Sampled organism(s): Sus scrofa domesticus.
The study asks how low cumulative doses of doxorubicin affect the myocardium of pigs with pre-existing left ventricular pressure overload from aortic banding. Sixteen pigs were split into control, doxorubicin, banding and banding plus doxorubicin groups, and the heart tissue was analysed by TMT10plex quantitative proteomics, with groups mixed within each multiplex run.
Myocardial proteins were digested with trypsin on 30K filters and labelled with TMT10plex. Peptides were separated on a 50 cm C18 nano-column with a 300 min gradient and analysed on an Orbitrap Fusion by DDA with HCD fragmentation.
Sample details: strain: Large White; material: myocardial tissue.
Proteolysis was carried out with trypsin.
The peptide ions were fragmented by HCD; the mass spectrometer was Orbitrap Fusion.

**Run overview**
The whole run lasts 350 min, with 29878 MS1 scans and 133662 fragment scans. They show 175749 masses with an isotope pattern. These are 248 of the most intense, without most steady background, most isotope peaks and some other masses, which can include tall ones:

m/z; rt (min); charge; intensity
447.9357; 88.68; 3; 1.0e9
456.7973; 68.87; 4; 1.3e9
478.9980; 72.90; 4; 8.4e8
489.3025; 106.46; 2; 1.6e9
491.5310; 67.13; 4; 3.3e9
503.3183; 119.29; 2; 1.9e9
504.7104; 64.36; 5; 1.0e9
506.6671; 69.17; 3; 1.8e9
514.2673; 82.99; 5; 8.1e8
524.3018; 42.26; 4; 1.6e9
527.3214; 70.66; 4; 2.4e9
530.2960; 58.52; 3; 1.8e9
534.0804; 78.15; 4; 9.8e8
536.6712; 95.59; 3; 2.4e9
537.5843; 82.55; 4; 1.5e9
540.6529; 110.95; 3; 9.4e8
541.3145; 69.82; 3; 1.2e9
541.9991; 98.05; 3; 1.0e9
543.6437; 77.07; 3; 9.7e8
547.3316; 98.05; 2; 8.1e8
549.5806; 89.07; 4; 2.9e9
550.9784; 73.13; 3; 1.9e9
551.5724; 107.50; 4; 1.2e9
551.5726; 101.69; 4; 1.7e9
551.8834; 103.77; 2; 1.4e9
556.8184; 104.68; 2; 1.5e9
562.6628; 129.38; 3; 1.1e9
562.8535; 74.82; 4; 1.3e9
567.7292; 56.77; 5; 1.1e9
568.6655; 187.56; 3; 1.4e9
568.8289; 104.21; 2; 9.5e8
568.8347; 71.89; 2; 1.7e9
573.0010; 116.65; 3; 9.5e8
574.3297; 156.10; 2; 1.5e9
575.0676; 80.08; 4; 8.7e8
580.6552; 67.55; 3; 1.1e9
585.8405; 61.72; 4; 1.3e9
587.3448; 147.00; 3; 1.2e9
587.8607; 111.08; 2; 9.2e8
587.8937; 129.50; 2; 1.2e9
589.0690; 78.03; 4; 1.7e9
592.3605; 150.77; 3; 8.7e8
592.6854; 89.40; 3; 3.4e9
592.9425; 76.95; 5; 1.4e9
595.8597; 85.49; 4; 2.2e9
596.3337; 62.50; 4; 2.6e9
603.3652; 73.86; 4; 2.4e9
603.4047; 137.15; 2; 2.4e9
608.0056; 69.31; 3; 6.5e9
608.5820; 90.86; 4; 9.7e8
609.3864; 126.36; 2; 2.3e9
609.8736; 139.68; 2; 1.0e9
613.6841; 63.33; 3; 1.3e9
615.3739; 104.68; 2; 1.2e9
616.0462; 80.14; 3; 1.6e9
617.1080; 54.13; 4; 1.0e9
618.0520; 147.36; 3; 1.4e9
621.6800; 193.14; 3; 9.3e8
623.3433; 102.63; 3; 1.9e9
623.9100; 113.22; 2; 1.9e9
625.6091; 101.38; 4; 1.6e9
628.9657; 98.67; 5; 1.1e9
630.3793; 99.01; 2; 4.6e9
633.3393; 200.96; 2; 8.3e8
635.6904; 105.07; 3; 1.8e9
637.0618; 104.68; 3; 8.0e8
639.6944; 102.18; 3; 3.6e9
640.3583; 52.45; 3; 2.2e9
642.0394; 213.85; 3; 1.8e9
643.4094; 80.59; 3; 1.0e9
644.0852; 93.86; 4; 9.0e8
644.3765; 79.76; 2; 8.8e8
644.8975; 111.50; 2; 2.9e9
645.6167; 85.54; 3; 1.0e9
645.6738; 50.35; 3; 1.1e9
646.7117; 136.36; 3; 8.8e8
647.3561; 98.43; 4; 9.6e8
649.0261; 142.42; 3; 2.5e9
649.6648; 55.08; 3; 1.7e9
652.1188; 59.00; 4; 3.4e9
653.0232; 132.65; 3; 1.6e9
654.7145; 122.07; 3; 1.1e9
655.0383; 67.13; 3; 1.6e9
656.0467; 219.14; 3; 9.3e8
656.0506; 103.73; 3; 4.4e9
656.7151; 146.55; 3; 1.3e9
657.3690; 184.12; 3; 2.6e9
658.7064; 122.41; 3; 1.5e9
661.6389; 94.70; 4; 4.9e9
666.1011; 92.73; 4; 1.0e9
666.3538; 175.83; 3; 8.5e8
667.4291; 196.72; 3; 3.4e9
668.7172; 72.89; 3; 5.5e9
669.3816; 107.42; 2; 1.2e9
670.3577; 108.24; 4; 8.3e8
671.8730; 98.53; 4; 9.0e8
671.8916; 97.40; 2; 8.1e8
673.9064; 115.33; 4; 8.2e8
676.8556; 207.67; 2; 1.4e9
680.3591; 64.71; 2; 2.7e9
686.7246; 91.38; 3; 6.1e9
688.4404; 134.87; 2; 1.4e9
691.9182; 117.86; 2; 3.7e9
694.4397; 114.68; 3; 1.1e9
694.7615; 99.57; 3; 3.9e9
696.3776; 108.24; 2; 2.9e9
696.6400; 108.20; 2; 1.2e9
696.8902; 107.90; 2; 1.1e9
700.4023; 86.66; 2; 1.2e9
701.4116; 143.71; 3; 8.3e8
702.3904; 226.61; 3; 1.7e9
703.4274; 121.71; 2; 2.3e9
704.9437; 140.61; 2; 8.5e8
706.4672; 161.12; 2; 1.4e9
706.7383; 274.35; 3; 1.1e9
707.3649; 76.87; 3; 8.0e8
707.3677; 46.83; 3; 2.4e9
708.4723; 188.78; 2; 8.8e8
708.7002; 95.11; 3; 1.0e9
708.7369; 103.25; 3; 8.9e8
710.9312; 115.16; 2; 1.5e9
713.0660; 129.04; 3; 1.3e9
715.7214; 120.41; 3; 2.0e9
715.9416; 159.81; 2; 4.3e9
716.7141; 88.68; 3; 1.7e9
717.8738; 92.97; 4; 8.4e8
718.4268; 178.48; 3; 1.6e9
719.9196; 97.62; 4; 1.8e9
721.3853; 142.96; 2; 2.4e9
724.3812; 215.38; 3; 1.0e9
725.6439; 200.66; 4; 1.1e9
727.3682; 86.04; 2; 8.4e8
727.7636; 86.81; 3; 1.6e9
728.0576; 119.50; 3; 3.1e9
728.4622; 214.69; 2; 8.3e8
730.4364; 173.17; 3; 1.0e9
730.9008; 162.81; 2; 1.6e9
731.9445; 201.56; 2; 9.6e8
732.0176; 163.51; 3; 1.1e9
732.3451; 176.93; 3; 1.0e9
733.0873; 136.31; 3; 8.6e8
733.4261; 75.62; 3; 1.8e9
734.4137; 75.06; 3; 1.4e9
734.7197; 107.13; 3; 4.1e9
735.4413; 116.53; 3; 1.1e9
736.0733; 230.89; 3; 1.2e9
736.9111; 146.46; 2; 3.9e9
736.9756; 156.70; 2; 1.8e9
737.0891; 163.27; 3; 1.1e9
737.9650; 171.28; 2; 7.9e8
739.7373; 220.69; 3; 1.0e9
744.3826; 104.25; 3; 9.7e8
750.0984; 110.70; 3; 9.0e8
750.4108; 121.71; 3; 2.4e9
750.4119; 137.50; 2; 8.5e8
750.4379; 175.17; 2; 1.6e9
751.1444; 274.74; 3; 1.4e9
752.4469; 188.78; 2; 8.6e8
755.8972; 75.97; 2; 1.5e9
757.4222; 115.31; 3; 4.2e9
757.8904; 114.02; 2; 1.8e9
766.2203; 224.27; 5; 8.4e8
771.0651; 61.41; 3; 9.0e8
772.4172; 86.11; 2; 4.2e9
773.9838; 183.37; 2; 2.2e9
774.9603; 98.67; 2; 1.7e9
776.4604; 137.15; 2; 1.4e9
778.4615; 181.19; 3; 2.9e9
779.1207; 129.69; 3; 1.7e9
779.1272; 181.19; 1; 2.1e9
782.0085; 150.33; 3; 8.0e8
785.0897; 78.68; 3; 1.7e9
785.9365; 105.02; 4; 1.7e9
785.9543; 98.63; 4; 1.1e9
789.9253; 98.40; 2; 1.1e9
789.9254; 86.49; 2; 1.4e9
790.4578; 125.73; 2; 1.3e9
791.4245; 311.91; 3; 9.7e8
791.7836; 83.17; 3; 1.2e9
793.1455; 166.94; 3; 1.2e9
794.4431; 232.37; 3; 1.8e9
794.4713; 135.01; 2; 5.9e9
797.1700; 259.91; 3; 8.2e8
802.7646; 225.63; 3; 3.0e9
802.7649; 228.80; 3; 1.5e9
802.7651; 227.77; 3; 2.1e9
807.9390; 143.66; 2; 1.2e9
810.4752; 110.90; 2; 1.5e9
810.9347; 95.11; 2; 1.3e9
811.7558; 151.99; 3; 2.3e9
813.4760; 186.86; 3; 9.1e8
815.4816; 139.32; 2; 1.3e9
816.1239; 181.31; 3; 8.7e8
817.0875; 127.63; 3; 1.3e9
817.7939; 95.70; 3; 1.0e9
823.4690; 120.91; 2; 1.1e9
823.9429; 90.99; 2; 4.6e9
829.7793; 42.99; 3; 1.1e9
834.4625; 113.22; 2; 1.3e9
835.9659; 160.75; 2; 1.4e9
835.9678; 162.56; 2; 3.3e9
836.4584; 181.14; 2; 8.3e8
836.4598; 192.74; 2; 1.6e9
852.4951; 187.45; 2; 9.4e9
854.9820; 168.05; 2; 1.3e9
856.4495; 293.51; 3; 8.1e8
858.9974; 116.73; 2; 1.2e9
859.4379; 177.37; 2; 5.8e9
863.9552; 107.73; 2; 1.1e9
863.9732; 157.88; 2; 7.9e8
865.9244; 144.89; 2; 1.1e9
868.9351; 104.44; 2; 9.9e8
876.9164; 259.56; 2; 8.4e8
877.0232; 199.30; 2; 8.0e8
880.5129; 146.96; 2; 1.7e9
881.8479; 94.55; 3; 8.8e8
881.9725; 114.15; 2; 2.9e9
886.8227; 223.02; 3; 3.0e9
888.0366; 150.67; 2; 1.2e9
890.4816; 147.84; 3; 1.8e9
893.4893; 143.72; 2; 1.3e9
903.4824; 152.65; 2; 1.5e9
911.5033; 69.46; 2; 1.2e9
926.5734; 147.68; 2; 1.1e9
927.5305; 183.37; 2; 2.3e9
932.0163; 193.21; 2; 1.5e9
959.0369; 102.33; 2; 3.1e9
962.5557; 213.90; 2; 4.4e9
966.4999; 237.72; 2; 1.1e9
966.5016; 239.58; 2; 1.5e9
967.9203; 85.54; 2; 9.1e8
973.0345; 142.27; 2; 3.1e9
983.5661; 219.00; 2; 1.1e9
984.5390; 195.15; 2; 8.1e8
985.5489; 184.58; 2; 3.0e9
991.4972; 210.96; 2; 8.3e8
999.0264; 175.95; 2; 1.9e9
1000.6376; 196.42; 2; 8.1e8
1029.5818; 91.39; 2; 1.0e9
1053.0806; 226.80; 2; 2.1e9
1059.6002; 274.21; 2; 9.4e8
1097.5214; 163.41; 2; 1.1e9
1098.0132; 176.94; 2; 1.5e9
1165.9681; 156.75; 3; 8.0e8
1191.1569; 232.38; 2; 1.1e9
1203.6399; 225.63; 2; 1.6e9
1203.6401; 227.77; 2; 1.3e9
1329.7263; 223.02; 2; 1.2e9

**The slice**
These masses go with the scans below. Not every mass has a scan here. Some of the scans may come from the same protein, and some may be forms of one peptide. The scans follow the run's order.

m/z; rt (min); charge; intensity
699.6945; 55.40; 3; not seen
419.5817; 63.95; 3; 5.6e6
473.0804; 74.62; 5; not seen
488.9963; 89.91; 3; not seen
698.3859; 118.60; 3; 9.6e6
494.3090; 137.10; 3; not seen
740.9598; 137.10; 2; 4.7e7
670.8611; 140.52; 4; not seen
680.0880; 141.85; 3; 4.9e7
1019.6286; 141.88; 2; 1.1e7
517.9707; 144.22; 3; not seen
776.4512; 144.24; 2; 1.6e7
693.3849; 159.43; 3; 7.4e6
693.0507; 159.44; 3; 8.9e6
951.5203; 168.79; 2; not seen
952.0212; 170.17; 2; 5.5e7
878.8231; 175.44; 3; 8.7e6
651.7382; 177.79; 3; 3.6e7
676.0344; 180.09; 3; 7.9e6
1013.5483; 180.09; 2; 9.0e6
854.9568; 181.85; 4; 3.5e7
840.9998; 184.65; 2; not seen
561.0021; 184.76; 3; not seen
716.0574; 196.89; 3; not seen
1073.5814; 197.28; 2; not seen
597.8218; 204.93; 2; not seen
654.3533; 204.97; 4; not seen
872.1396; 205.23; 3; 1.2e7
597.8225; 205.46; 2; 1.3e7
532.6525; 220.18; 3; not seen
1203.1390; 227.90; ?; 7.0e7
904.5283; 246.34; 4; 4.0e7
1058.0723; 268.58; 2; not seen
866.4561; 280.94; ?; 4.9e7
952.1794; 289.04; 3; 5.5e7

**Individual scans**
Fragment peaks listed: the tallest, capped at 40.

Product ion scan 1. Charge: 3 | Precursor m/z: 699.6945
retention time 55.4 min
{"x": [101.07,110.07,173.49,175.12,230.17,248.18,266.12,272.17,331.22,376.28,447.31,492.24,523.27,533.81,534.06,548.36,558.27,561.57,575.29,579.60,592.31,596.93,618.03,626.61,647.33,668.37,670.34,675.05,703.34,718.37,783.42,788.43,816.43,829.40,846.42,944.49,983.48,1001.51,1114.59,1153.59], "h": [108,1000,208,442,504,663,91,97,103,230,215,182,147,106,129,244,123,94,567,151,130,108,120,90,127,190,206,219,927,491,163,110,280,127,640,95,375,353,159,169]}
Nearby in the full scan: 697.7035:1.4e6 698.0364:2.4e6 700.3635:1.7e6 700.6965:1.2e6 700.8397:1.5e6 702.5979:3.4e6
Fragment ions:
- imm Q, 101.07
- imm H, 110.07
- y1, 175.12
- whole tag, 230.17
- HQ internal, 266.12
- b1, 331.22
- y8^2+, 492.24
- b3, 575.29
- y5, 647.33
- b4, 703.34
- y6, 718.37
- a5, 788.43
- b5, 816.43
- y7-NH3, 829.40
- y7, 846.42
- b6, 944.49
- y8, 983.48
- b7, 1001.51
- b8, 1114.59
- y10, 1153.59
First choice: [TMT6plex]-TEDQIQGLHQAC[Carbamidomethyl]QLAR
Match probability: 0.99
Not ruled out: nothing close
Source protein: Methionine aminopeptidase (METAP1D, A0A8D1EKD3)

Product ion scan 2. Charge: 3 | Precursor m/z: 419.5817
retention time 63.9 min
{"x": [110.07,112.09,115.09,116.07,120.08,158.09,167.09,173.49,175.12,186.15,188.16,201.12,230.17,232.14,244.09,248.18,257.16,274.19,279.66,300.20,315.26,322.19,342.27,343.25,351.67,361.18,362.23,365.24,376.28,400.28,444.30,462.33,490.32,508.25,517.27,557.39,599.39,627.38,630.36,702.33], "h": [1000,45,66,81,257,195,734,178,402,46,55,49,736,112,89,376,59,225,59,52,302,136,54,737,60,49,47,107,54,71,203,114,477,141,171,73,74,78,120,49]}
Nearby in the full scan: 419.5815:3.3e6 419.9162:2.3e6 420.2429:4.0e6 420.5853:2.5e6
Fragment ions:
- imm H, 110.07
- imm R-NH3, 112.09
- imm F, 120.08
- y1-NH3, 158.09
- y1, 175.12
- whole tag, 230.17
- NE internal, 244.09
- y2-NH3, 257.16
- y2, 274.19
- a1, 315.26
- b1, 343.25
- a2, 462.33
- b2, 490.32
- y4, 517.27
- a3, 599.39
- b3, 627.38
- y5, 630.36
First choice: [TMT6plex]-IFHINEVR
Match probability: 0.99
Not ruled out: nothing close
Source protein: Acyl-CoA thioesterase 9 (ACOT9, A0A8D1HQE2)

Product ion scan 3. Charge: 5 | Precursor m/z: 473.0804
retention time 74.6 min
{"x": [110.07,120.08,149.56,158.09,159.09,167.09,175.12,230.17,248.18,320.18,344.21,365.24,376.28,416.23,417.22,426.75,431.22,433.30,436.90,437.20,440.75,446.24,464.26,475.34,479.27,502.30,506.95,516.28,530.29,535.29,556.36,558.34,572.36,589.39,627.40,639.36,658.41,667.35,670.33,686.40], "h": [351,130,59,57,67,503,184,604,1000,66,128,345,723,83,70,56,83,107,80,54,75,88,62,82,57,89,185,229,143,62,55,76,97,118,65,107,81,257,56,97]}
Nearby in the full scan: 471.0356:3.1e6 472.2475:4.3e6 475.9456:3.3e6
Fragment ions: no assignments
First choice: none found

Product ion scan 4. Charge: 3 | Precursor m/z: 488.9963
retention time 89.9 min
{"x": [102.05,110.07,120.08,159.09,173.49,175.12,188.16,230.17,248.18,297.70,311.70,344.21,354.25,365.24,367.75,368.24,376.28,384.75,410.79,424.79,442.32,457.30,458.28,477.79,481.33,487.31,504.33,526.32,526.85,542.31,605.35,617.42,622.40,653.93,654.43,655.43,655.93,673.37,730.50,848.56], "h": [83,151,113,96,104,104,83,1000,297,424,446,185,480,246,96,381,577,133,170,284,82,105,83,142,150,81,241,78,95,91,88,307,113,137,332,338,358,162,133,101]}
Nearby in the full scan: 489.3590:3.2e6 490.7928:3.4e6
Fragment ions:
- imm H, 110.07
- whole tag, 230.17
- b3^2+, 311.70
- b4^2+, 368.24
- y1, 376.28
- b5^2+, 424.79
- b6^2+, 481.33
- y3-NH3, 487.31
- y3, 504.33
- y4, 617.42
- b3, 622.40
- y5, 730.50
- b5, 848.56
First choice: [TMT6plex]-RHVLLLAGK[TMT6plex]
Match probability: 0.99
Not ruled out: nothing close
Source protein: Methionine aminopeptidase (METAP1D, A0A8D1EKD3)

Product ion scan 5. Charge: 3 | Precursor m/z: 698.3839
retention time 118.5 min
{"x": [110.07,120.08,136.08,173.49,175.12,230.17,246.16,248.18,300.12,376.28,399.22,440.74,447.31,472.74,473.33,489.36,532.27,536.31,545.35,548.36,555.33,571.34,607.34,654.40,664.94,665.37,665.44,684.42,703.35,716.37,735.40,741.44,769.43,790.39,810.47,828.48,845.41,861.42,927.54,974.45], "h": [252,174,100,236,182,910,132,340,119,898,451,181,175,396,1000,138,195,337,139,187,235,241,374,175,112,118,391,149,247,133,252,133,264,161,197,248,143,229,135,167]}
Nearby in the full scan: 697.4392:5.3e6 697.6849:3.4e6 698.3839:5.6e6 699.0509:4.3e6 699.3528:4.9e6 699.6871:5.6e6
Fragment ions:
- whole tag, 230.17
- y1, 376.28
- y2, 536.31
- b3, 571.34
- y3, 607.34
- b4, 684.42
- y4, 735.40
- b5, 741.44
- b6-H2O, 810.47
- b6, 828.48
- b7, 927.54
First choice: [TMT6plex]-VNQIGSVTESIQAC[Carbamidomethyl]K[TMT6plex] as its M+1 isotope
Match probability: 0.90
Not ruled out: nothing close
Source protein: Beta-enolase (ENO3, Q1KYT0)
Probably co-isolated: [TMT6plex]-LEDEEEM[Oxidation]NAELTAK[TMT6plex] (3+), giving y2 447.31, y3 548.36, b4 716.37, b5 845.41, b6 974.45

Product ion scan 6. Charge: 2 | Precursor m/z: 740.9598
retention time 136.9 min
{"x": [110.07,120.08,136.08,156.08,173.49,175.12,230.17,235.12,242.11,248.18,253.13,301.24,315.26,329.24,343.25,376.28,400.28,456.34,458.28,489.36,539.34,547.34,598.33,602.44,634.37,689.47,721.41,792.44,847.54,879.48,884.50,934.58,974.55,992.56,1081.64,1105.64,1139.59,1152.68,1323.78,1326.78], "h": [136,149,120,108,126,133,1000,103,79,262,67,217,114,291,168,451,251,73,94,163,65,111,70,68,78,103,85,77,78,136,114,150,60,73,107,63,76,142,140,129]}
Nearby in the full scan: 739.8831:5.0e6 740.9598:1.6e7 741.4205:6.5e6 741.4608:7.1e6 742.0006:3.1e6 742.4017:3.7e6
Fragment ions:
- imm F, 120.08
- whole tag, 230.17
- a1, 301.24
- b1, 329.24
- y1, 376.28
- b2, 400.28
- y2, 489.36
- b3, 547.34
- y3, 602.44
- b4, 634.37
- y4, 689.47
- b5, 721.41
- b6, 792.44
- y6, 847.54
- b7, 879.48
- y7, 934.58
- b8-H2O, 974.55
- b8, 992.56
- y8, 1081.64
- b9, 1105.64
- y9, 1152.68
First choice: [TMT6plex]-VAFSSASLLK[TMT6plex]
Match probability: 0.99
Not ruled out: nothing close
Source protein: Acyl-CoA thioesterase 9 (ACOT9, A0A8D1HQE2)

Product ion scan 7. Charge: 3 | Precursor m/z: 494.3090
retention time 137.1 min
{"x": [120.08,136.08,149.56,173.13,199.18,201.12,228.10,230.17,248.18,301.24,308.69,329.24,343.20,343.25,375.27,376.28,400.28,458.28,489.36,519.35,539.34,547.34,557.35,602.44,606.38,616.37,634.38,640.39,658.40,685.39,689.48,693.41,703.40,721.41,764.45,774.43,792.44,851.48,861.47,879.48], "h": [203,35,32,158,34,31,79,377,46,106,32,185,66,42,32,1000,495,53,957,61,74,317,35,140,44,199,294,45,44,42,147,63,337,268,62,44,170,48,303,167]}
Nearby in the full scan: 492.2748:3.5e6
Same neutral mass as scan 6, in a different charge state and at about the same time. Recurring here: that scan's b4, b5, b6, b7, y1, y2, y3 and y4.
Fragment ions:
- imm F, 120.08
- SL-CO internal, 173.13
- SL internal, 201.12
- whole tag, 230.17
- a1, 301.24
- b1, 329.24
- y1, 376.28
- b2, 400.28
- y2, 489.36
- a3, 519.35
- b3, 547.34
- y3, 602.44
- a4, 606.38
- b4-H2O, 616.37
- b4, 634.38
- y4, 689.48
- a5, 693.41
- b5-H2O, 703.40
- b5, 721.41
- a6, 764.45
- b6-H2O, 774.43
- b6, 792.44
- a7, 851.48
- b7-H2O, 861.47
- b7, 879.48
First choice: [TMT6plex]-VAFSSASLLK[TMT6plex]
Match probability: 0.99
Not ruled out: nothing close
Source protein: Acyl-CoA thioesterase 9 (ACOT9, A0A8D1HQE2)

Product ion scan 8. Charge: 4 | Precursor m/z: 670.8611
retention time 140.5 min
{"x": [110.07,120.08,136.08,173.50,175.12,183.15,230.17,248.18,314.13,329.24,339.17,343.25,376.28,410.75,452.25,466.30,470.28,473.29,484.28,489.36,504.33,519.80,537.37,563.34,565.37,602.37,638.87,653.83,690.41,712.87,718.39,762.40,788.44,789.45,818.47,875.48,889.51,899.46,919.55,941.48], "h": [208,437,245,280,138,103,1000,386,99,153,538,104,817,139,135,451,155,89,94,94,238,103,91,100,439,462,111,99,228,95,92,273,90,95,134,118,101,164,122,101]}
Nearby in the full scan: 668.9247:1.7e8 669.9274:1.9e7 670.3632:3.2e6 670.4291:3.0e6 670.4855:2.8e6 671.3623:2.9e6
Fragment ions:
- imm H, 110.07
- imm F, 120.08
- whole tag, 230.17
- PSE internal, 314.13
- b1, 329.24
- y1, 376.28
- b6^2+, 410.75
- b2, 466.30
- b7^2+, 484.28
- b8^2+, 519.80
- a3, 537.37
- b3, 565.37
- y3, 602.37
- y10^2+, 712.87
- y4, 762.40
- y5, 899.46
First choice: [TMT6plex]-VHVPTGFAAFPSEVLHC[Carbamidomethyl]PEK[TMT6plex]
Match probability: 0.99
Not ruled out: nothing close
Source protein: Epoxide hydrolase 1 (EPHX1, P79381)

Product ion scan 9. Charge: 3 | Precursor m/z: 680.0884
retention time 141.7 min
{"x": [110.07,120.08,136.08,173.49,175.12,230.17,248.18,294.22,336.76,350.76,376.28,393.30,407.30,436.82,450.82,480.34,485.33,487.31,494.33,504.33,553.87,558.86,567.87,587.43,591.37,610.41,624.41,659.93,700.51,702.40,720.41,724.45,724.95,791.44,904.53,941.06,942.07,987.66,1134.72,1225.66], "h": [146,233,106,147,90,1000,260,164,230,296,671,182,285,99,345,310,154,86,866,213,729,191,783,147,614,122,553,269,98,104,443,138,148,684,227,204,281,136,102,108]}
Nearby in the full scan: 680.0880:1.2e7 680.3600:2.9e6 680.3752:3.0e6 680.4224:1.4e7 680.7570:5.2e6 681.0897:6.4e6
Fragment ions:
- imm F, 120.08
- whole tag, 230.17
- b1^2+, 294.22
- b2^2+, 350.76
- y1, 376.28
- b3^2+, 407.30
- b4^2+, 450.82
- b5-H2O^2+, 485.33
- y2-NH3, 487.31
- b5^2+, 494.33
- y2, 504.33
- b6-H2O^2+, 558.86
- b6^2+, 567.87
- b1, 587.43
- y3, 591.37
- b7^2+, 624.41
- b8^2+, 659.93
- b2, 700.51
- y4-H2O, 702.40
- y4, 720.41
- b9^2+, 724.45
- b9^2+ isotope, 724.95
- y5, 791.44
- y6, 904.53
- b5, 987.66
- b6, 1134.72
- y9, 1225.66
First choice: [TMT6plex]-K[TMT6plex]LLSSFLAESQK[TMT6plex]
Match probability: 0.99
Not ruled out: nothing close
Source protein: Acyl-CoA thioesterase 9 (ACOT9, A0A8D1HQE2)

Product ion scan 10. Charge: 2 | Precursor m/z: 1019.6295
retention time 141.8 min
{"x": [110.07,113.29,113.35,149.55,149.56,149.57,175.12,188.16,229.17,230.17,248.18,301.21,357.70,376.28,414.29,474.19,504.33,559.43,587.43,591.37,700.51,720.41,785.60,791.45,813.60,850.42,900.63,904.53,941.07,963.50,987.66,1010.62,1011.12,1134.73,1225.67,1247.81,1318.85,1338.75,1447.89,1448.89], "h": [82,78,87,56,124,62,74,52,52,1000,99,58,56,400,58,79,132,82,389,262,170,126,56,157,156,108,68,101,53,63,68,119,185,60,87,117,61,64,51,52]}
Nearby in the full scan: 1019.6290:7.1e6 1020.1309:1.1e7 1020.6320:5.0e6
The same neutral mass as scan 9, at another charge and at about the same time. Shared peaks include scan 9's b6, y1, y2, y3, y4, y5, y6 and y9.
Fragment ions:
- whole tag, 230.17
- y1, 376.28
- y2, 504.33
- a1, 559.43
- b1, 587.43
- y3, 591.37
- b2, 700.51
- y4, 720.41
- a3, 785.60
- y5, 791.45
- b3, 813.60
- b4, 900.63
- y6, 904.53
- b5, 987.66
- precursor-H2O^2+, 1010.62
- precursor-NH3^2+, 1011.12
- b6, 1134.73
- y9, 1225.67
- b7, 1247.81
- b8, 1318.85
- y10, 1338.75
- b9, 1447.89
- b9 isotope, 1448.89
First choice: [TMT6plex]-K[TMT6plex]LLSSFLAESQK[TMT6plex]
Match probability: 0.99
Not ruled out: nothing close
Source protein: Acyl-CoA thioesterase 9 (ACOT9, A0A8D1HQE2)

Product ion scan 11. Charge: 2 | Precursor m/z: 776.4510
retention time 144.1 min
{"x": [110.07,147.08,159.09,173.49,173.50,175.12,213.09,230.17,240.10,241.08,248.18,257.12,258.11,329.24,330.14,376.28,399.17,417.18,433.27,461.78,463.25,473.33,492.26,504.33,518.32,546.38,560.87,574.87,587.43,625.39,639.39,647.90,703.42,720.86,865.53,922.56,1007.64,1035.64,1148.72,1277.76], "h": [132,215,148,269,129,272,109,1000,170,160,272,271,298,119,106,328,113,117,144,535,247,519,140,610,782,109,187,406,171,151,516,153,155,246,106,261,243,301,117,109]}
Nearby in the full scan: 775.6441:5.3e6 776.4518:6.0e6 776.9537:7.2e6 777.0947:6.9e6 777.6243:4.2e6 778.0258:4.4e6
Fragment ions:
- y1, 147.08
- whole tag, 230.17
- y2-H2O, 257.12
- y2-NH3, 258.11
- b4^2+, 461.78
- b5^2+, 518.32
- b6^2+, 574.87
- b1, 587.43
- b7^2+, 639.39
- b8^2+, 703.42
- b3, 865.53
- b4, 922.56
- a5, 1007.64
- b5, 1035.64
- b6, 1148.72
- b7, 1277.76
First choice: [TMT6plex]-K[TMT6plex]FMGLLEQQ
Match probability: 0.99
Not ruled out: nothing close
Source protein: Epoxide hydrolase 1 (EPHX1, P79381)

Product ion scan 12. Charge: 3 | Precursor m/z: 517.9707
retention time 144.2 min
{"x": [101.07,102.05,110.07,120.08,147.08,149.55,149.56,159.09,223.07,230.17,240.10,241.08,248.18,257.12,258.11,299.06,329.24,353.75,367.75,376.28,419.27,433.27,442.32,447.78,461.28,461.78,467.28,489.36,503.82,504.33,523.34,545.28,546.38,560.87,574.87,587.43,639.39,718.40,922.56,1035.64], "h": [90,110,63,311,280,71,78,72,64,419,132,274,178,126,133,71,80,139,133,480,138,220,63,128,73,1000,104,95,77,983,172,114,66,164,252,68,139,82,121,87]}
The same neutral mass as scan 11, at another charge and at about the same time. The peaks in common include that scan's b1, b4, b4^2+, b5, b6^2+, b7^2+ and y1.
Fragment ions:
- imm Q, 101.07
- imm E, 102.05
- imm F, 120.08
- y1, 147.08
- whole tag, 230.17
- y2-H2O, 257.12
- y2-NH3, 258.11
- b2^2+, 367.75
- b3^2+, 433.27
- b4^2+, 461.78
- b6^2+, 574.87
- b1, 587.43
- b7^2+, 639.39
- b4, 922.56
- b5, 1035.64
First choice: [TMT6plex]-K[TMT6plex]FMGLLEQQ
Match probability: 0.99
Not ruled out: nothing close
Source protein: Epoxide hydrolase 1 (EPHX1, P79381)

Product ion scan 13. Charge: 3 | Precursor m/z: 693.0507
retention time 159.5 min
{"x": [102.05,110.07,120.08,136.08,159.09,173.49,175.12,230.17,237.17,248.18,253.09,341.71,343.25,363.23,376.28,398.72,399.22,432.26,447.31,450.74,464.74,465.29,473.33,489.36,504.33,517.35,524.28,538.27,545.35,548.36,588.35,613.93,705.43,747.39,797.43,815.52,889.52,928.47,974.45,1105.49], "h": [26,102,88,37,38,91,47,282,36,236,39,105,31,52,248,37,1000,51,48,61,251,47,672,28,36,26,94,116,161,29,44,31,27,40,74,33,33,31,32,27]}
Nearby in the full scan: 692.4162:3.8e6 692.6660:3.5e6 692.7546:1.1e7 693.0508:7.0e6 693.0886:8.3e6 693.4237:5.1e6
Fragment ions:
- imm H, 110.07
- imm F, 120.08
- whole tag, 230.17
- y2^2+, 237.17
- HD internal, 253.09
- b4^2+, 341.71
- y1, 376.28
- b5^2+, 399.22
- b2, 432.26
- b6^2+, 464.74
- y2, 473.33
- a3, 517.35
- b7^2+, 538.27
- b3, 545.35
- y3, 588.35
- b5, 797.43
- y6, 889.52
- b6, 928.47
First choice: [TMT6plex]-TTIHDMFLSTLDPK[TMT6plex]
Match probability: 0.99
Not ruled out: nothing close
Source protein: Acyl-CoA thioesterase 9 (ACOT9, A0A8D1HQE2)

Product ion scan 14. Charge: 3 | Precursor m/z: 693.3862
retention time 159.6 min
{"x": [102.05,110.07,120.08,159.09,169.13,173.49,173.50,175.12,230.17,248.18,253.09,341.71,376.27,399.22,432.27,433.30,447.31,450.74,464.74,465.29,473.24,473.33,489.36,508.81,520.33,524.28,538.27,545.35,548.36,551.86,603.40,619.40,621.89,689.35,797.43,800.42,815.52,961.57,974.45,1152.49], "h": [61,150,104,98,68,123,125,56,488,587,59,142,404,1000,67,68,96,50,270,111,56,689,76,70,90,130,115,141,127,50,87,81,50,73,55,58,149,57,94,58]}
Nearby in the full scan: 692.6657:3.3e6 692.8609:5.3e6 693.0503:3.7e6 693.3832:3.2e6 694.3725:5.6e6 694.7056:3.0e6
Fragment ions:
- imm H, 110.07
- imm F, 120.08
- whole tag, 230.17
- HD internal, 253.09
- b4^2+, 341.71
- y1, 376.27
- b5^2+, 399.22
- b2, 432.27
- b6^2+, 464.74
- y2, 473.33
- b7^2+, 538.27
- b3, 545.35
- b5, 797.43
First choice: [TMT6plex]-TTIHDMFLSTLDPK[TMT6plex] as its M+1 isotope
Match probability: 0.99
Not ruled out: nothing close
Source protein: Acyl-CoA thioesterase 9 (ACOT9, A0A8D1HQE2)

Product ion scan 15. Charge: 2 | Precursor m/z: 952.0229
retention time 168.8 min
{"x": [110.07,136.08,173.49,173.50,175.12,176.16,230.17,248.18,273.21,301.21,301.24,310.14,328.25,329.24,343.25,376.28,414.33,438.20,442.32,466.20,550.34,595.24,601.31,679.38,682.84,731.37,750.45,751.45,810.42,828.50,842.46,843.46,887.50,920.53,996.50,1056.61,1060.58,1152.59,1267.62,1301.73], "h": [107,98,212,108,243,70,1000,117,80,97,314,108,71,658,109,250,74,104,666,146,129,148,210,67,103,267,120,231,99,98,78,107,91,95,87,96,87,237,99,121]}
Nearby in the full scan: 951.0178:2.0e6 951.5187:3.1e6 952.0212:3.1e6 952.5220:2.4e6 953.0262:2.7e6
Fragment ions:
- whole tag, 230.17
- a1, 301.24
- PPN[Deamidated] internal, 310.14
- b1, 329.24
- y1, 376.28
- a2, 414.33
- b2, 442.32
- y3, 550.34
- y4, 679.38
- y10^2+, 682.84
- y11^2+, 731.37
- b5, 751.45
- y5, 810.42
- y6, 996.50
- y8, 1152.59
- y9, 1267.62
First choice: [TMT6plex]-VLPPN[Deamidated]GVWMESSK[TMT6plex]
Match probability: 0.99
Not ruled out: nothing close
Source protein: Acyl-CoA thioesterase 9 (ACOT9, A0A8D1HQE2)

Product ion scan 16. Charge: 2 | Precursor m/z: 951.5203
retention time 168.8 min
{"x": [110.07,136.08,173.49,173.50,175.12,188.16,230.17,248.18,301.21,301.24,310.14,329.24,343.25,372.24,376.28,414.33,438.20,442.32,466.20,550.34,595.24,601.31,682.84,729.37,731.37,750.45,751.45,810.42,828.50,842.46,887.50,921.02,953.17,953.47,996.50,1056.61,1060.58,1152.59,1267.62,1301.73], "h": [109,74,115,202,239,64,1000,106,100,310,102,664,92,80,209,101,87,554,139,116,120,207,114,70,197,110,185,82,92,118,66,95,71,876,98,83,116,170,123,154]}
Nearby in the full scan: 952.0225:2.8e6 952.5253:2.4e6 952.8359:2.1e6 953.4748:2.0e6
Compared with scan 15, the neutral mass is about 1.01 Da lighter. The peaks in common include scan 15's b1, b2, y1, y3, y5, y6 and y8.
Fragment ions:
- whole tag, 230.17
- a1, 301.24
- b1, 329.24
- y1, 376.28
- a2, 414.33
- b2, 442.32
- y3, 550.34
- y5, 810.42
- y6, 996.50
- y8, 1152.59
First choice: [TMT6plex]-VLPPNGVWMESSK[TMT6plex]
Match probability: 0.90
Not ruled out: nothing close
Source protein: Acyl-CoA thioesterase 9 (ACOT9, A0A8D1HQE2)

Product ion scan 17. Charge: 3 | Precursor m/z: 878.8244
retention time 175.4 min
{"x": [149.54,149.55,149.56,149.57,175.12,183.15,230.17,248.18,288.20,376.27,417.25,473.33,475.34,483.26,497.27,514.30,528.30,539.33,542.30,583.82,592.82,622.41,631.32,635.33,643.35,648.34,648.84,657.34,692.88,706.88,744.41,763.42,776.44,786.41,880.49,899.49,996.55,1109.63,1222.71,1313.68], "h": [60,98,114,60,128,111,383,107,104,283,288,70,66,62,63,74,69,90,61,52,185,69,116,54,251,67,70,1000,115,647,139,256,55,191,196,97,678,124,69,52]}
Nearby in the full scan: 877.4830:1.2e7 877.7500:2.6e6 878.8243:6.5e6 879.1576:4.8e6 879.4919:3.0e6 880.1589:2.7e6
Fragment ions:
- y1, 175.12
- whole tag, 230.17
- y2, 288.20
- PLGSQ internal, 483.26
- y4-NH3, 497.27
- y4, 514.30
- b5^2+, 542.30
- b6-H2O^2+, 583.82
- b6^2+, 592.82
- b7-H2O^2+, 648.34
- b7-H2O^2+ isotope, 648.84
- b7^2+, 657.34
- b8^2+, 706.88
- b9^2+, 763.42
- y14^2+, 776.44
- y7, 786.41
- y8, 899.49
- y9, 996.55
- y10, 1109.63
- y11, 1222.71
- b7, 1313.68
First choice: [TMT6plex]-MK[TMT6plex]DSYTEVLLPLGSQPELR
Match probability: 0.99
Not ruled out: nothing close
Source protein: Acyl-CoA thioesterase 9 (ACOT9, A0A8D1HQE2)

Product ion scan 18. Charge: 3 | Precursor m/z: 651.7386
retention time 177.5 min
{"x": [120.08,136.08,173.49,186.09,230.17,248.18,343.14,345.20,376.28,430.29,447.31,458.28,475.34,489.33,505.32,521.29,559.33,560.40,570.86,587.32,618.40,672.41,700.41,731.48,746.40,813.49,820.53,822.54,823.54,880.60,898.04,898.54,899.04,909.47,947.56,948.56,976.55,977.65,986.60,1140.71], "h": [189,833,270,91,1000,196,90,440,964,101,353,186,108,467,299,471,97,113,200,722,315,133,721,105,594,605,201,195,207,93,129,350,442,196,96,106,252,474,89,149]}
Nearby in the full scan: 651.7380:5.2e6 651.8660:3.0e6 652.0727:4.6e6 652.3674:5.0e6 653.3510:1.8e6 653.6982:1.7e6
Fragment ions:
- imm F, 120.08
- imm Y, 136.08
- whole tag, 230.17
- b1, 345.20
- y1, 376.28
- a2, 430.29
- b2, 458.28
- y4^2+, 489.33
- a3, 559.33
- y5^2+, 570.86
- b3, 587.32
- a4, 672.41
- b4, 700.41
- b5, 813.49
- y3, 880.60
- a6, 948.56
- b6, 976.55
- y4, 977.65
- y5, 1140.71
First choice: [TMT6plex]-DLELLYPFK[TMT6plex]K[TMT6plex]
Match probability: 0.99
Not ruled out: nothing close
Source protein: Epoxide hydrolase 1 (EPHX1, P79381)

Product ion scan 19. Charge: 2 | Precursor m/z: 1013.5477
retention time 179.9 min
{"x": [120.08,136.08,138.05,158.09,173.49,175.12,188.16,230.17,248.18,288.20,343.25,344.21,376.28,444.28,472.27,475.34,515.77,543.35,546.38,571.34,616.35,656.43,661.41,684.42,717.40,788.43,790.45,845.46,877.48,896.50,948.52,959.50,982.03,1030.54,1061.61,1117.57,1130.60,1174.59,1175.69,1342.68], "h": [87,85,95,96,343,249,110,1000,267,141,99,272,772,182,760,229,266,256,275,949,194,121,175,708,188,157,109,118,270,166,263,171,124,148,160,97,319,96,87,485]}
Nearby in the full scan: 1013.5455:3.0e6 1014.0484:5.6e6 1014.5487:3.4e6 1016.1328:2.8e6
Fragment ions:
- y1-NH3, 158.09
- y1, 175.12
- whole tag, 230.17
- y2, 288.20
- b1, 344.21
- a2, 444.28
- b2, 472.27
- a3, 543.35
- b3, 571.34
- a4, 656.43
- b4, 684.42
- b6, 896.50
- y10, 1130.60
- y12, 1342.68
First choice: [TMT6plex]-NQVIPDLQAAGWSELR
Match probability: 0.90
Not ruled out: nothing close
Source protein: 4a-hydroxytetrahydrobiopterin dehydratase (A0A8D1VG16)

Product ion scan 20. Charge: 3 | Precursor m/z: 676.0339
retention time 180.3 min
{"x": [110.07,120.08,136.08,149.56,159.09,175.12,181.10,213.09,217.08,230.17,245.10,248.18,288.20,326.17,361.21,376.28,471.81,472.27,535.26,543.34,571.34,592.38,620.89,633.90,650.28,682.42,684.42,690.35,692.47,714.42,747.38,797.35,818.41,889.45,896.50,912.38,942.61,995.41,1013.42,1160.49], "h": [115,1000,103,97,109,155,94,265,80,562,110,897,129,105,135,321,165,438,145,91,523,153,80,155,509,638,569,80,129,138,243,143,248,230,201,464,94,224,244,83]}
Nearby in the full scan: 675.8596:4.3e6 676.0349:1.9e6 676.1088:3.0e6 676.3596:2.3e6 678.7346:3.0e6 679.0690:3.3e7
Same neutral mass as scan 19, at another charge and at about the same time. The peaks in common include scan 19's b2, b3, b4, b6, y1 and y2.
Fragment ions:
- imm W, 159.09
- y1, 175.12
- whole tag, 230.17
- y2, 288.20
- IPD internal, 326.17
- b2, 472.27
- a3, 543.34
- b3, 571.34
- b4, 684.42
- y5, 690.35
- y6, 747.38
- y7, 818.41
- y8, 889.45
- b6, 896.50
First choice: [TMT6plex]-NQVIPDLQAAGWSELR
Match probability: 0.99
Not ruled out: nothing close
Source protein: 4a-hydroxytetrahydrobiopterin dehydratase (A0A8D1VG16)

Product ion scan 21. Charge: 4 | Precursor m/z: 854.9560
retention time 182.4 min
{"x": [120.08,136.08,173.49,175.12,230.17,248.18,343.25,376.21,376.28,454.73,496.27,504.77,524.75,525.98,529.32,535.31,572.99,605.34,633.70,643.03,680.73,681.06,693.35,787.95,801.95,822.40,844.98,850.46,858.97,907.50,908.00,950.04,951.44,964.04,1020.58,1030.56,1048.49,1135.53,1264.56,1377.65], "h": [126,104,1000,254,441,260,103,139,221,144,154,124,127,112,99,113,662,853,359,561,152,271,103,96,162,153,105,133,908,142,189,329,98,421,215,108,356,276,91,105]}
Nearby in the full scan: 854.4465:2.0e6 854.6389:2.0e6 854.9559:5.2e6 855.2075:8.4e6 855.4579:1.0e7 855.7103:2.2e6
Fragment ions:
- imm F, 120.08
- y1, 175.12
- whole tag, 230.17
- y8^2+, 524.75
- b11^3+, 572.99
- b12^3+, 605.34
- b13^3+, 643.03
- b14^3+, 680.73
- b14^3+ isotope, 681.06
- y5, 693.35
- b10^2+, 801.95
- y6, 822.40
- b11^2+, 858.97
- b12^2+, 907.50
- b12^2+ isotope, 908.00
- y7, 951.44
- b13^2+, 964.04
- b14^2+, 1020.58
- y8, 1048.49
- y9, 1135.53
- y10, 1264.56
- y11, 1377.65
First choice: [TMT6plex]-DSENK[TMT6plex]RPAFVNPLILESPEEEELFR
Match probability: 0.99
Not ruled out: nothing close
Source protein: Acyl-CoA thioesterase 9 (ACOT9, A0A8D1HQE2)

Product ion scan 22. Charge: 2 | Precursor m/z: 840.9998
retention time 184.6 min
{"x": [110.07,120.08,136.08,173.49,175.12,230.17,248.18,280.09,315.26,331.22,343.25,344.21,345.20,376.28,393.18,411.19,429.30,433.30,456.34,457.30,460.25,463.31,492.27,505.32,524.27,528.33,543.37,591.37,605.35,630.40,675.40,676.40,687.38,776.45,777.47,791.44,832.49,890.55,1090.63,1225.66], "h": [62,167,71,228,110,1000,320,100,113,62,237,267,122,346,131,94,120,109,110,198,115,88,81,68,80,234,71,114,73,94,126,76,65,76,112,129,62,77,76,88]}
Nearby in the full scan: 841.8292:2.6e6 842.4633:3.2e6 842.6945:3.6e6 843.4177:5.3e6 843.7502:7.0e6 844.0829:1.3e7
Compared with scan 9, this peptide measures about 357.26 Da lighter. Recurring here: scan 9's y1, y3, y5 and y9. Shifted by that mass: that scan's b2 to 343.25 (b1 here), b5 to 630.40 (b4 here), b6 to 777.47 (b5 here).
Fragment ions:
- imm F, 120.08
- whole tag, 230.17
- a1, 315.26
- b1, 343.25
- y1, 376.28
- b2, 456.34
- b3, 543.37
- y3, 591.37
- b4, 630.40
- b5, 777.47
- y5, 791.44
- precursor-NH3^2+, 832.49
- b6, 890.55
- b8, 1090.63
- y9, 1225.66
First choice: [TMT6plex]-LLSSFLAESQK[TMT6plex]
Match probability: 0.99
Not ruled out: nothing close
Source protein: Acyl-CoA thioesterase 9 (ACOT9, A0A8D1HQE2)

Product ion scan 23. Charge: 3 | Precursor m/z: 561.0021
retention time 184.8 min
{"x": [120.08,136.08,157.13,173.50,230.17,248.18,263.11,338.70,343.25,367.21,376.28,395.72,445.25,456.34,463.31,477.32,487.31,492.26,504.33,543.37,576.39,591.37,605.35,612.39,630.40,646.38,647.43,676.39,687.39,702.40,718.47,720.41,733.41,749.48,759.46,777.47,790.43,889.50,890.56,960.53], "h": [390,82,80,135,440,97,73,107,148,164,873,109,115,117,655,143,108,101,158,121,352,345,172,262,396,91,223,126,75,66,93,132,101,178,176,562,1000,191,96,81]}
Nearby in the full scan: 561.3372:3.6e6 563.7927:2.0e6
Same neutral mass as scan 22, at another charge and at about the same time. Recurring here: scan 22's b1, b2, b3, b4, b5, b6, y1 and y3.
Fragment ions:
- imm F, 120.08
- whole tag, 230.17
- b1, 343.25
- y1, 376.28
- b2, 456.34
- y2-NH3, 487.31
- y2, 504.33
- b3, 543.37
- y3, 591.37
- b4-H2O, 612.39
- b4, 630.40
- y4-H2O, 702.40
- y4, 720.41
- a5, 749.48
- b5-H2O, 759.46
- b5, 777.47
- b6, 890.56
First choice: [TMT6plex]-LLSSFLAESQK[TMT6plex]
Match probability: 0.99
Not ruled out: nothing close
Source protein: Acyl-CoA thioesterase 9 (ACOT9, A0A8D1HQE2)
Probably co-isolated: [TMT6plex]-DFLAGGVAAAISK[TMT6plex] (3+), giving y2 463.31, b2 492.26, y3 576.39, b3 605.35, y4 647.43, b4 676.39, y5 718.47, b5 733.41, b6 790.43, b7 889.50, b8 960.53

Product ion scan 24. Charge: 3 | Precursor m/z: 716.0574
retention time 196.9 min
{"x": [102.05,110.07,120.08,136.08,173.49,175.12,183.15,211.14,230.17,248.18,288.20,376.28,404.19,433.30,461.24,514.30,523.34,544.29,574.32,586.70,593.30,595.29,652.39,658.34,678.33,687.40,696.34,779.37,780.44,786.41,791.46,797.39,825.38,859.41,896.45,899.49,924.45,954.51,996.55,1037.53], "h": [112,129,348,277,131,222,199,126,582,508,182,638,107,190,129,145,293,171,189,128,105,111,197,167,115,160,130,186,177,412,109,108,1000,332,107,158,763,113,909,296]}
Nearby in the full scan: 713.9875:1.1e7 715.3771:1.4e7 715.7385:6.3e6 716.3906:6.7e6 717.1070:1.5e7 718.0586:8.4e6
Against scan 17, this peptide measures about 488.30 Da lighter. The peaks in common include that scan's y1, y2, y4, y7, y8 and y9. Shifted by that mass: that scan's b7 to 825.38 (b5 here).
Fragment ions:
- imm E, 102.05
- imm Y, 136.08
- y1, 175.12
- LP-CO internal, 183.15
- LP internal, 211.14
- whole tag, 230.17
- y2, 288.20
- y4, 514.30
- b3, 595.29
- y12-H2O^2+, 652.39
- b4-H2O, 678.33
- b4, 696.34
- y7, 786.41
- a5, 797.39
- b5, 825.38
- a6, 896.45
- y8, 899.49
- b6, 924.45
- y9, 996.55
- b7, 1037.53
First choice: [TMT6plex]-DSYTEVLLPLGSQPELR
Match probability: 0.99
Not ruled out: nothing close
Source protein: Acyl-CoA thioesterase 9 (ACOT9, A0A8D1HQE2)

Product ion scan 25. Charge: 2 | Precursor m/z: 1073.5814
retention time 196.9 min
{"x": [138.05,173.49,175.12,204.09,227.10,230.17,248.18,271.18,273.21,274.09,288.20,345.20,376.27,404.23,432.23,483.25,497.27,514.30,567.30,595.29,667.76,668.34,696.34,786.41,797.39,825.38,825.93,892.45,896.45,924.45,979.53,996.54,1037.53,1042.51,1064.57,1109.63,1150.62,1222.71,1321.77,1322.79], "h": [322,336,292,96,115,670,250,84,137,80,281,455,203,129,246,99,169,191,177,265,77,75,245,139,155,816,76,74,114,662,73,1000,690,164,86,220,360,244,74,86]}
The same neutral mass as scan 24, at another charge and at about the same time. Recurring here: that scan's b5, b6, b7, y1, y2, y4, y7 and y9.
Fragment ions:
- y1, 175.12
- PE internal, 227.10
- whole tag, 230.17
- y2-NH3, 271.18
- y2, 288.20
- b1, 345.20
- a2, 404.23
- b2, 432.23
- PLGSQ internal, 483.25
- y4-NH3, 497.27
- y4, 514.30
- a3, 567.30
- b3, 595.29
- a4, 668.34
- b4, 696.34
- y7, 786.41
- a5, 797.39
- b5, 825.38
- a6, 896.45
- b6, 924.45
- y9-NH3, 979.53
- y9, 996.54
- b7, 1037.53
- precursor-H2O^2+, 1064.57
- y10, 1109.63
- b8, 1150.62
- y11, 1222.71
- y12, 1321.77
- y12 isotope, 1322.79
First choice: [TMT6plex]-DSYTEVLLPLGSQPELR
Match probability: 0.99
Not ruled out: nothing close
Source protein: Acyl-CoA thioesterase 9 (ACOT9, A0A8D1HQE2)

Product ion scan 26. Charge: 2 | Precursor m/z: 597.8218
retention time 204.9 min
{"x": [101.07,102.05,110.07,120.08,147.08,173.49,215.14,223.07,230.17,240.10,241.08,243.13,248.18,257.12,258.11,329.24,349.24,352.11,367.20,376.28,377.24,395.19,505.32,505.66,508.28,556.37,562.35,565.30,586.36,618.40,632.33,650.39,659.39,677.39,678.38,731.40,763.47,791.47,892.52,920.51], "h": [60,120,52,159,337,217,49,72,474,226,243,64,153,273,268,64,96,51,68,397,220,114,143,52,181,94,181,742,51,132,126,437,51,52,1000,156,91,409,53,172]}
Compared with scan 11, this peptide measures about 357.26 Da lighter. Recurring here: scan 11's y1. Shifted by that mass: that scan's b3 to 508.28 (b2 here), b4 to 565.30 (b3 here), b5 to 678.38 (b4 here), b6 to 791.47 (b5 here), b7 to 920.51 (b6 here).
Fragment ions:
- imm Q, 101.07
- imm E, 102.05
- imm F, 120.08
- y1, 147.08
- LE-CO internal, 215.14
- whole tag, 230.17
- LE internal, 243.13
- y2-H2O, 257.12
- y2-NH3, 258.11
- a1, 349.24
- b1, 377.24
- b2, 508.28
- b3, 565.30
- a4, 650.39
- b4, 678.38
- a5, 763.47
- b5, 791.47
- a6, 892.52
- b6, 920.51
First choice: [TMT6plex]-FMGLLEQQ
Match probability: 0.99
Not ruled out: nothing close
Source protein: Epoxide hydrolase 1 (EPHX1, P79381)

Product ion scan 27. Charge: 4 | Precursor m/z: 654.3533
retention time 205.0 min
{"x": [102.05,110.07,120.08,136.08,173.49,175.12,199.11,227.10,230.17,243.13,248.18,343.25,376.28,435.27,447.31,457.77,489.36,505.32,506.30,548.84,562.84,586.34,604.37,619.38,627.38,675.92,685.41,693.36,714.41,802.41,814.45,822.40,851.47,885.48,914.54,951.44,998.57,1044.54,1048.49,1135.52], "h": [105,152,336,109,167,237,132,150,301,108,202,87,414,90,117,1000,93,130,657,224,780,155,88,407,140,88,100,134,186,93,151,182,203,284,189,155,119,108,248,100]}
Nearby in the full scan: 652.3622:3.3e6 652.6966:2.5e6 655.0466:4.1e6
Compared with scan 21, the neutral mass is about 802.41 Da lighter. Shared peaks include that scan's y1, y5, y6, y7, y8 and y9. Shifted by that mass, divided by the ion's charge: scan 21's b11^2+ to 457.77 (b6^2+ here), b12^2+ to 506.30 (b7^2+ here), b13^2+ to 562.84 (b8^2+ here), b14^2+ to 619.38 (b9^2+ here).
Fragment ions:
- imm E, 102.05
- imm F, 120.08
- y1, 175.12
- PE-CO internal, 199.11
- PE internal, 227.10
- whole tag, 230.17
- LE internal, 243.13
- y3, 435.27
- b6^2+, 457.77
- b7^2+, 506.30
- b8^2+, 562.84
- b9^2+, 619.38
- b10^2+, 675.92
- y5, 693.36
- y13^2+, 802.41
- y6, 822.40
- b6, 914.54
- y7, 951.44
- y8, 1048.49
- y9, 1135.52
First choice: [TMT6plex]-RPAFVNPLILESPEEEELFR
Match probability: 0.90
Not ruled out: nothing close
Source protein: Acyl-CoA thioesterase 9 (ACOT9, A0A8D1HQE2)

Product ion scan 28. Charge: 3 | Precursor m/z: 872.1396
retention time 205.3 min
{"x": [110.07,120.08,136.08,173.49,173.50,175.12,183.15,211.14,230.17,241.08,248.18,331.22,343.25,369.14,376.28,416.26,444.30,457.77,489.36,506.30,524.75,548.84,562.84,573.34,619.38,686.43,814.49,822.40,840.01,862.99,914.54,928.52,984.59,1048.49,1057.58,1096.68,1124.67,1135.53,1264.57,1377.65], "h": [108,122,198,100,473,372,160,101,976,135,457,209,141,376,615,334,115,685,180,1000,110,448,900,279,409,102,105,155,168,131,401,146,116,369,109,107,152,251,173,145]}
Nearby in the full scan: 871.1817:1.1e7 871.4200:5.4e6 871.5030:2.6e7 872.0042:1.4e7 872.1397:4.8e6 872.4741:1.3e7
Same neutral mass as scan 27, in a different charge state and at about the same time. Shared peaks include scan 27's b6^2+, b7^2+, b8^2+, b9^2+, y1, y6, y8 and y9.
Fragment ions:
- imm F, 120.08
- y1, 175.12
- PL-CO internal, 183.15
- PL internal, 211.14
- whole tag, 230.17
- b6^2+, 457.77
- b7^2+, 506.30
- y8^2+, 524.75
- b8^2+, 562.84
- b9^2+, 619.38
- y6, 822.40
- b6, 914.54
- y8, 1048.49
- a8, 1096.68
- b8, 1124.67
- y9, 1135.53
- y10, 1264.57
- y11, 1377.65
First choice: [TMT6plex]-RPAFVNPLILESPEEEELFR
Match probability: 0.90
Not ruled out: nothing close
Source protein: Acyl-CoA thioesterase 9 (ACOT9, A0A8D1HQE2)
Probably co-isolated: [TMT6plex]-TLELQGLINDLQR (2+), giving y3 416.26, b2 444.30, b3 573.34, b4 686.43, b5 814.49, y8 928.52, b7 984.59

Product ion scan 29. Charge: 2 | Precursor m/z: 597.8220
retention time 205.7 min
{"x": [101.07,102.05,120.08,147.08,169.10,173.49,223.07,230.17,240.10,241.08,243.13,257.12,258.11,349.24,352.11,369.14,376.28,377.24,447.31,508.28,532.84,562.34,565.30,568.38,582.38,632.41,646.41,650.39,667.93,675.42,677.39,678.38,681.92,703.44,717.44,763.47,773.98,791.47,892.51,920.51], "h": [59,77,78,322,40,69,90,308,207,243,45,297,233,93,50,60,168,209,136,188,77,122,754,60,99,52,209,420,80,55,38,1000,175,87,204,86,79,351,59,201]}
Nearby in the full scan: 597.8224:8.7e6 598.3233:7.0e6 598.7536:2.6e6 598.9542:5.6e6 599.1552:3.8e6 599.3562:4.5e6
The same precursor as scan 26. Recurring here: that scan's b1, b2, b3, b4, b5, b6 and y1.
Fragment ions:
- imm Q, 101.07
- imm E, 102.05
- imm F, 120.08
- y1, 147.08
- whole tag, 230.17
- LE internal, 243.13
- y2-H2O, 257.12
- y2-NH3, 258.11
- a1, 349.24
- b1, 377.24
- b2, 508.28
- b3, 565.30
- a4, 650.39
- b4, 678.38
- a5, 763.47
- b5, 791.47
- a6, 892.51
- b6, 920.51
First choice: [TMT6plex]-FMGLLEQQ
Match probability: 0.99
Not ruled out: nothing close
Source protein: Epoxide hydrolase 1 (EPHX1, P79381)

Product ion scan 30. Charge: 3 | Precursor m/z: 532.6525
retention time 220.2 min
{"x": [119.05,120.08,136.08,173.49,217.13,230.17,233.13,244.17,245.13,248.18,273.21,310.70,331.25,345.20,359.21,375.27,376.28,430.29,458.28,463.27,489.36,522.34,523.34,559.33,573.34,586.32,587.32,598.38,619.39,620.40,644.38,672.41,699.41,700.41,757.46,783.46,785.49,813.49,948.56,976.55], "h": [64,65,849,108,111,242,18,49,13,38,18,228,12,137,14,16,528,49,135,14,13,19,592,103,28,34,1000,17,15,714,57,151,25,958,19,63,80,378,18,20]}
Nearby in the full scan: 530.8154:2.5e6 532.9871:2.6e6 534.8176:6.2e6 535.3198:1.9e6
Relative to scan 18, the neutral mass is about 357.26 Da lighter. The peaks in common include scan 18's b1, b2, b3, b4, b5, b6 and y1. Shifted by that mass, divided by the ion's charge: scan 18's y3 to 523.34 (y2 here), y4 to 620.40 (y3 here), y4^2+ to 310.70 (y3^2+ here), y5 to 783.46 (y4 here).
Fragment ions:
- imm F, 120.08
- imm Y, 136.08
- PF-CO internal, 217.13
- whole tag, 230.17
- PF internal, 245.13
- y3^2+, 310.70
- b1, 345.20
- y1, 376.28
- a2, 430.29
- b2, 458.28
- y2, 523.34
- a3, 559.33
- b3, 587.32
- y3, 620.40
- a4, 672.41
- b4, 700.41
- y4, 783.46
- a5, 785.49
- b5, 813.49
- a6, 948.56
- b6, 976.55
First choice: [TMT6plex]-DLELLYPFK[TMT6plex]
Match probability: 0.99
Not ruled out: nothing close
Source protein: Epoxide hydrolase 1 (EPHX1, P79381)

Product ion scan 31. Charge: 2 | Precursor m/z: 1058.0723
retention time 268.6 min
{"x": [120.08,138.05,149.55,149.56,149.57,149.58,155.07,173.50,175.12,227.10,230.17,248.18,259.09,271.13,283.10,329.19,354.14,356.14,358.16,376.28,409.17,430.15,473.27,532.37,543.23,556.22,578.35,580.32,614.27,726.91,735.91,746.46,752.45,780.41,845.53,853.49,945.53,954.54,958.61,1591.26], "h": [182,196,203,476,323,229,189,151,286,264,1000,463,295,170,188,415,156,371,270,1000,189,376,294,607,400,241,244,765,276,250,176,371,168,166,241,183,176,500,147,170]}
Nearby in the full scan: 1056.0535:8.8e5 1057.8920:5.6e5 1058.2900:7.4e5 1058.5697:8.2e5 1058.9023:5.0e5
Fragment ions: no assignments
First choice: unassigned

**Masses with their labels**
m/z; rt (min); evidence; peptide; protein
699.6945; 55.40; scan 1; [TMT6plex]-TEDQIQGLHQAC[Carbamidomethyl]QLAR; METAP1D
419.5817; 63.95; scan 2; [TMT6plex]-IFHINEVR; ACOT9
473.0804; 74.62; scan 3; no label; -
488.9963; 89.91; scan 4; [TMT6plex]-RHVLLLAGK[TMT6plex]; METAP1D
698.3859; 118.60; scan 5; [TMT6plex]-VNQIGSVTESIQAC[Carbamidomethyl]K[TMT6plex] as its M+1 isotope; ENO3
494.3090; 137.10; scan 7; [TMT6plex]-VAFSSASLLK[TMT6plex]; ACOT9
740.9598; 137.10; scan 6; [TMT6plex]-VAFSSASLLK[TMT6plex]; ACOT9
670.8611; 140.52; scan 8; [TMT6plex]-VHVPTGFAAFPSEVLHC[Carbamidomethyl]PEK[TMT6plex]; EPHX1
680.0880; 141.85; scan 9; [TMT6plex]-K[TMT6plex]LLSSFLAESQK[TMT6plex]; ACOT9
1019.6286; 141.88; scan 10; [TMT6plex]-K[TMT6plex]LLSSFLAESQK[TMT6plex]; ACOT9
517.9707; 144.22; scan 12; [TMT6plex]-K[TMT6plex]FMGLLEQQ; EPHX1
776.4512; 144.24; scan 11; [TMT6plex]-K[TMT6plex]FMGLLEQQ; EPHX1
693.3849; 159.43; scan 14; [TMT6plex]-TTIHDMFLSTLDPK[TMT6plex] as its M+1 isotope; ACOT9
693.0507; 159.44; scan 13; [TMT6plex]-TTIHDMFLSTLDPK[TMT6plex]; ACOT9
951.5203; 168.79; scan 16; [TMT6plex]-VLPPNGVWMESSK[TMT6plex]; ACOT9
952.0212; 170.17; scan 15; [TMT6plex]-VLPPN[Deamidated]GVWMESSK[TMT6plex]; ACOT9
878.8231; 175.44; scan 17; [TMT6plex]-MK[TMT6plex]DSYTEVLLPLGSQPELR; ACOT9
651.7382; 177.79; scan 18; [TMT6plex]-DLELLYPFK[TMT6plex]K[TMT6plex]; EPHX1
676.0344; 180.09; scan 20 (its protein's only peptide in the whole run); [TMT6plex]-NQVIPDLQAAGWSELR; 4a-hydroxytetrahydrobiopterin dehydratase (A0A8D1VG16) (rests on one peptide)
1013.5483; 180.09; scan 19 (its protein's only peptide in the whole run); [TMT6plex]-NQVIPDLQAAGWSELR; 4a-hydroxytetrahydrobiopterin dehydratase (A0A8D1VG16) (rests on one peptide)
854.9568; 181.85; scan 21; [TMT6plex]-DSENK[TMT6plex]RPAFVNPLILESPEEEELFR; ACOT9
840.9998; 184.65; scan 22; [TMT6plex]-LLSSFLAESQK[TMT6plex]; ACOT9
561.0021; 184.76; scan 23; [TMT6plex]-LLSSFLAESQK[TMT6plex]; ACOT9
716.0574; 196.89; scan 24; [TMT6plex]-DSYTEVLLPLGSQPELR; ACOT9
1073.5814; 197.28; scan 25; [TMT6plex]-DSYTEVLLPLGSQPELR; ACOT9
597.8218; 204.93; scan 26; [TMT6plex]-FMGLLEQQ; EPHX1
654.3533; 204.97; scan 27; [TMT6plex]-RPAFVNPLILESPEEEELFR; ACOT9
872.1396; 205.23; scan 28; [TMT6plex]-RPAFVNPLILESPEEEELFR; ACOT9
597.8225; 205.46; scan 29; [TMT6plex]-FMGLLEQQ; EPHX1
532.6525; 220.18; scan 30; [TMT6plex]-DLELLYPFK[TMT6plex]; EPHX1
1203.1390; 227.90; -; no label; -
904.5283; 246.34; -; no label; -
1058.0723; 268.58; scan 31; no label; -
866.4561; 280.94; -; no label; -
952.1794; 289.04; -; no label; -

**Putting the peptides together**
- Scans 1 and 4: 2 peptides of Methionine aminopeptidase (METAP1D, A0A8D1EKD3). These scans cover residues 139-162 of its 384 residues.
- Scans 2, 6, 7, 9, 10, 13, 14, 15, 16, 17, 21, 22, 23, 24, 25, 27 and 28: 10 peptides of Acyl-CoA thioesterase 9 (ACOT9, A0A8D1HQE2). These scans cover residues 51-58, 82-93, 100-118, 224-248, 258-267, 276-289 and 297-309 of its 449 residues.
- Scans 8, 11, 12, 18, 26, 29 and 30: 5 peptides of Epoxide hydrolase 1 (EPHX1, P79381). These scans cover residues 278-287, 391-410 and 446-454 of its 454 residues.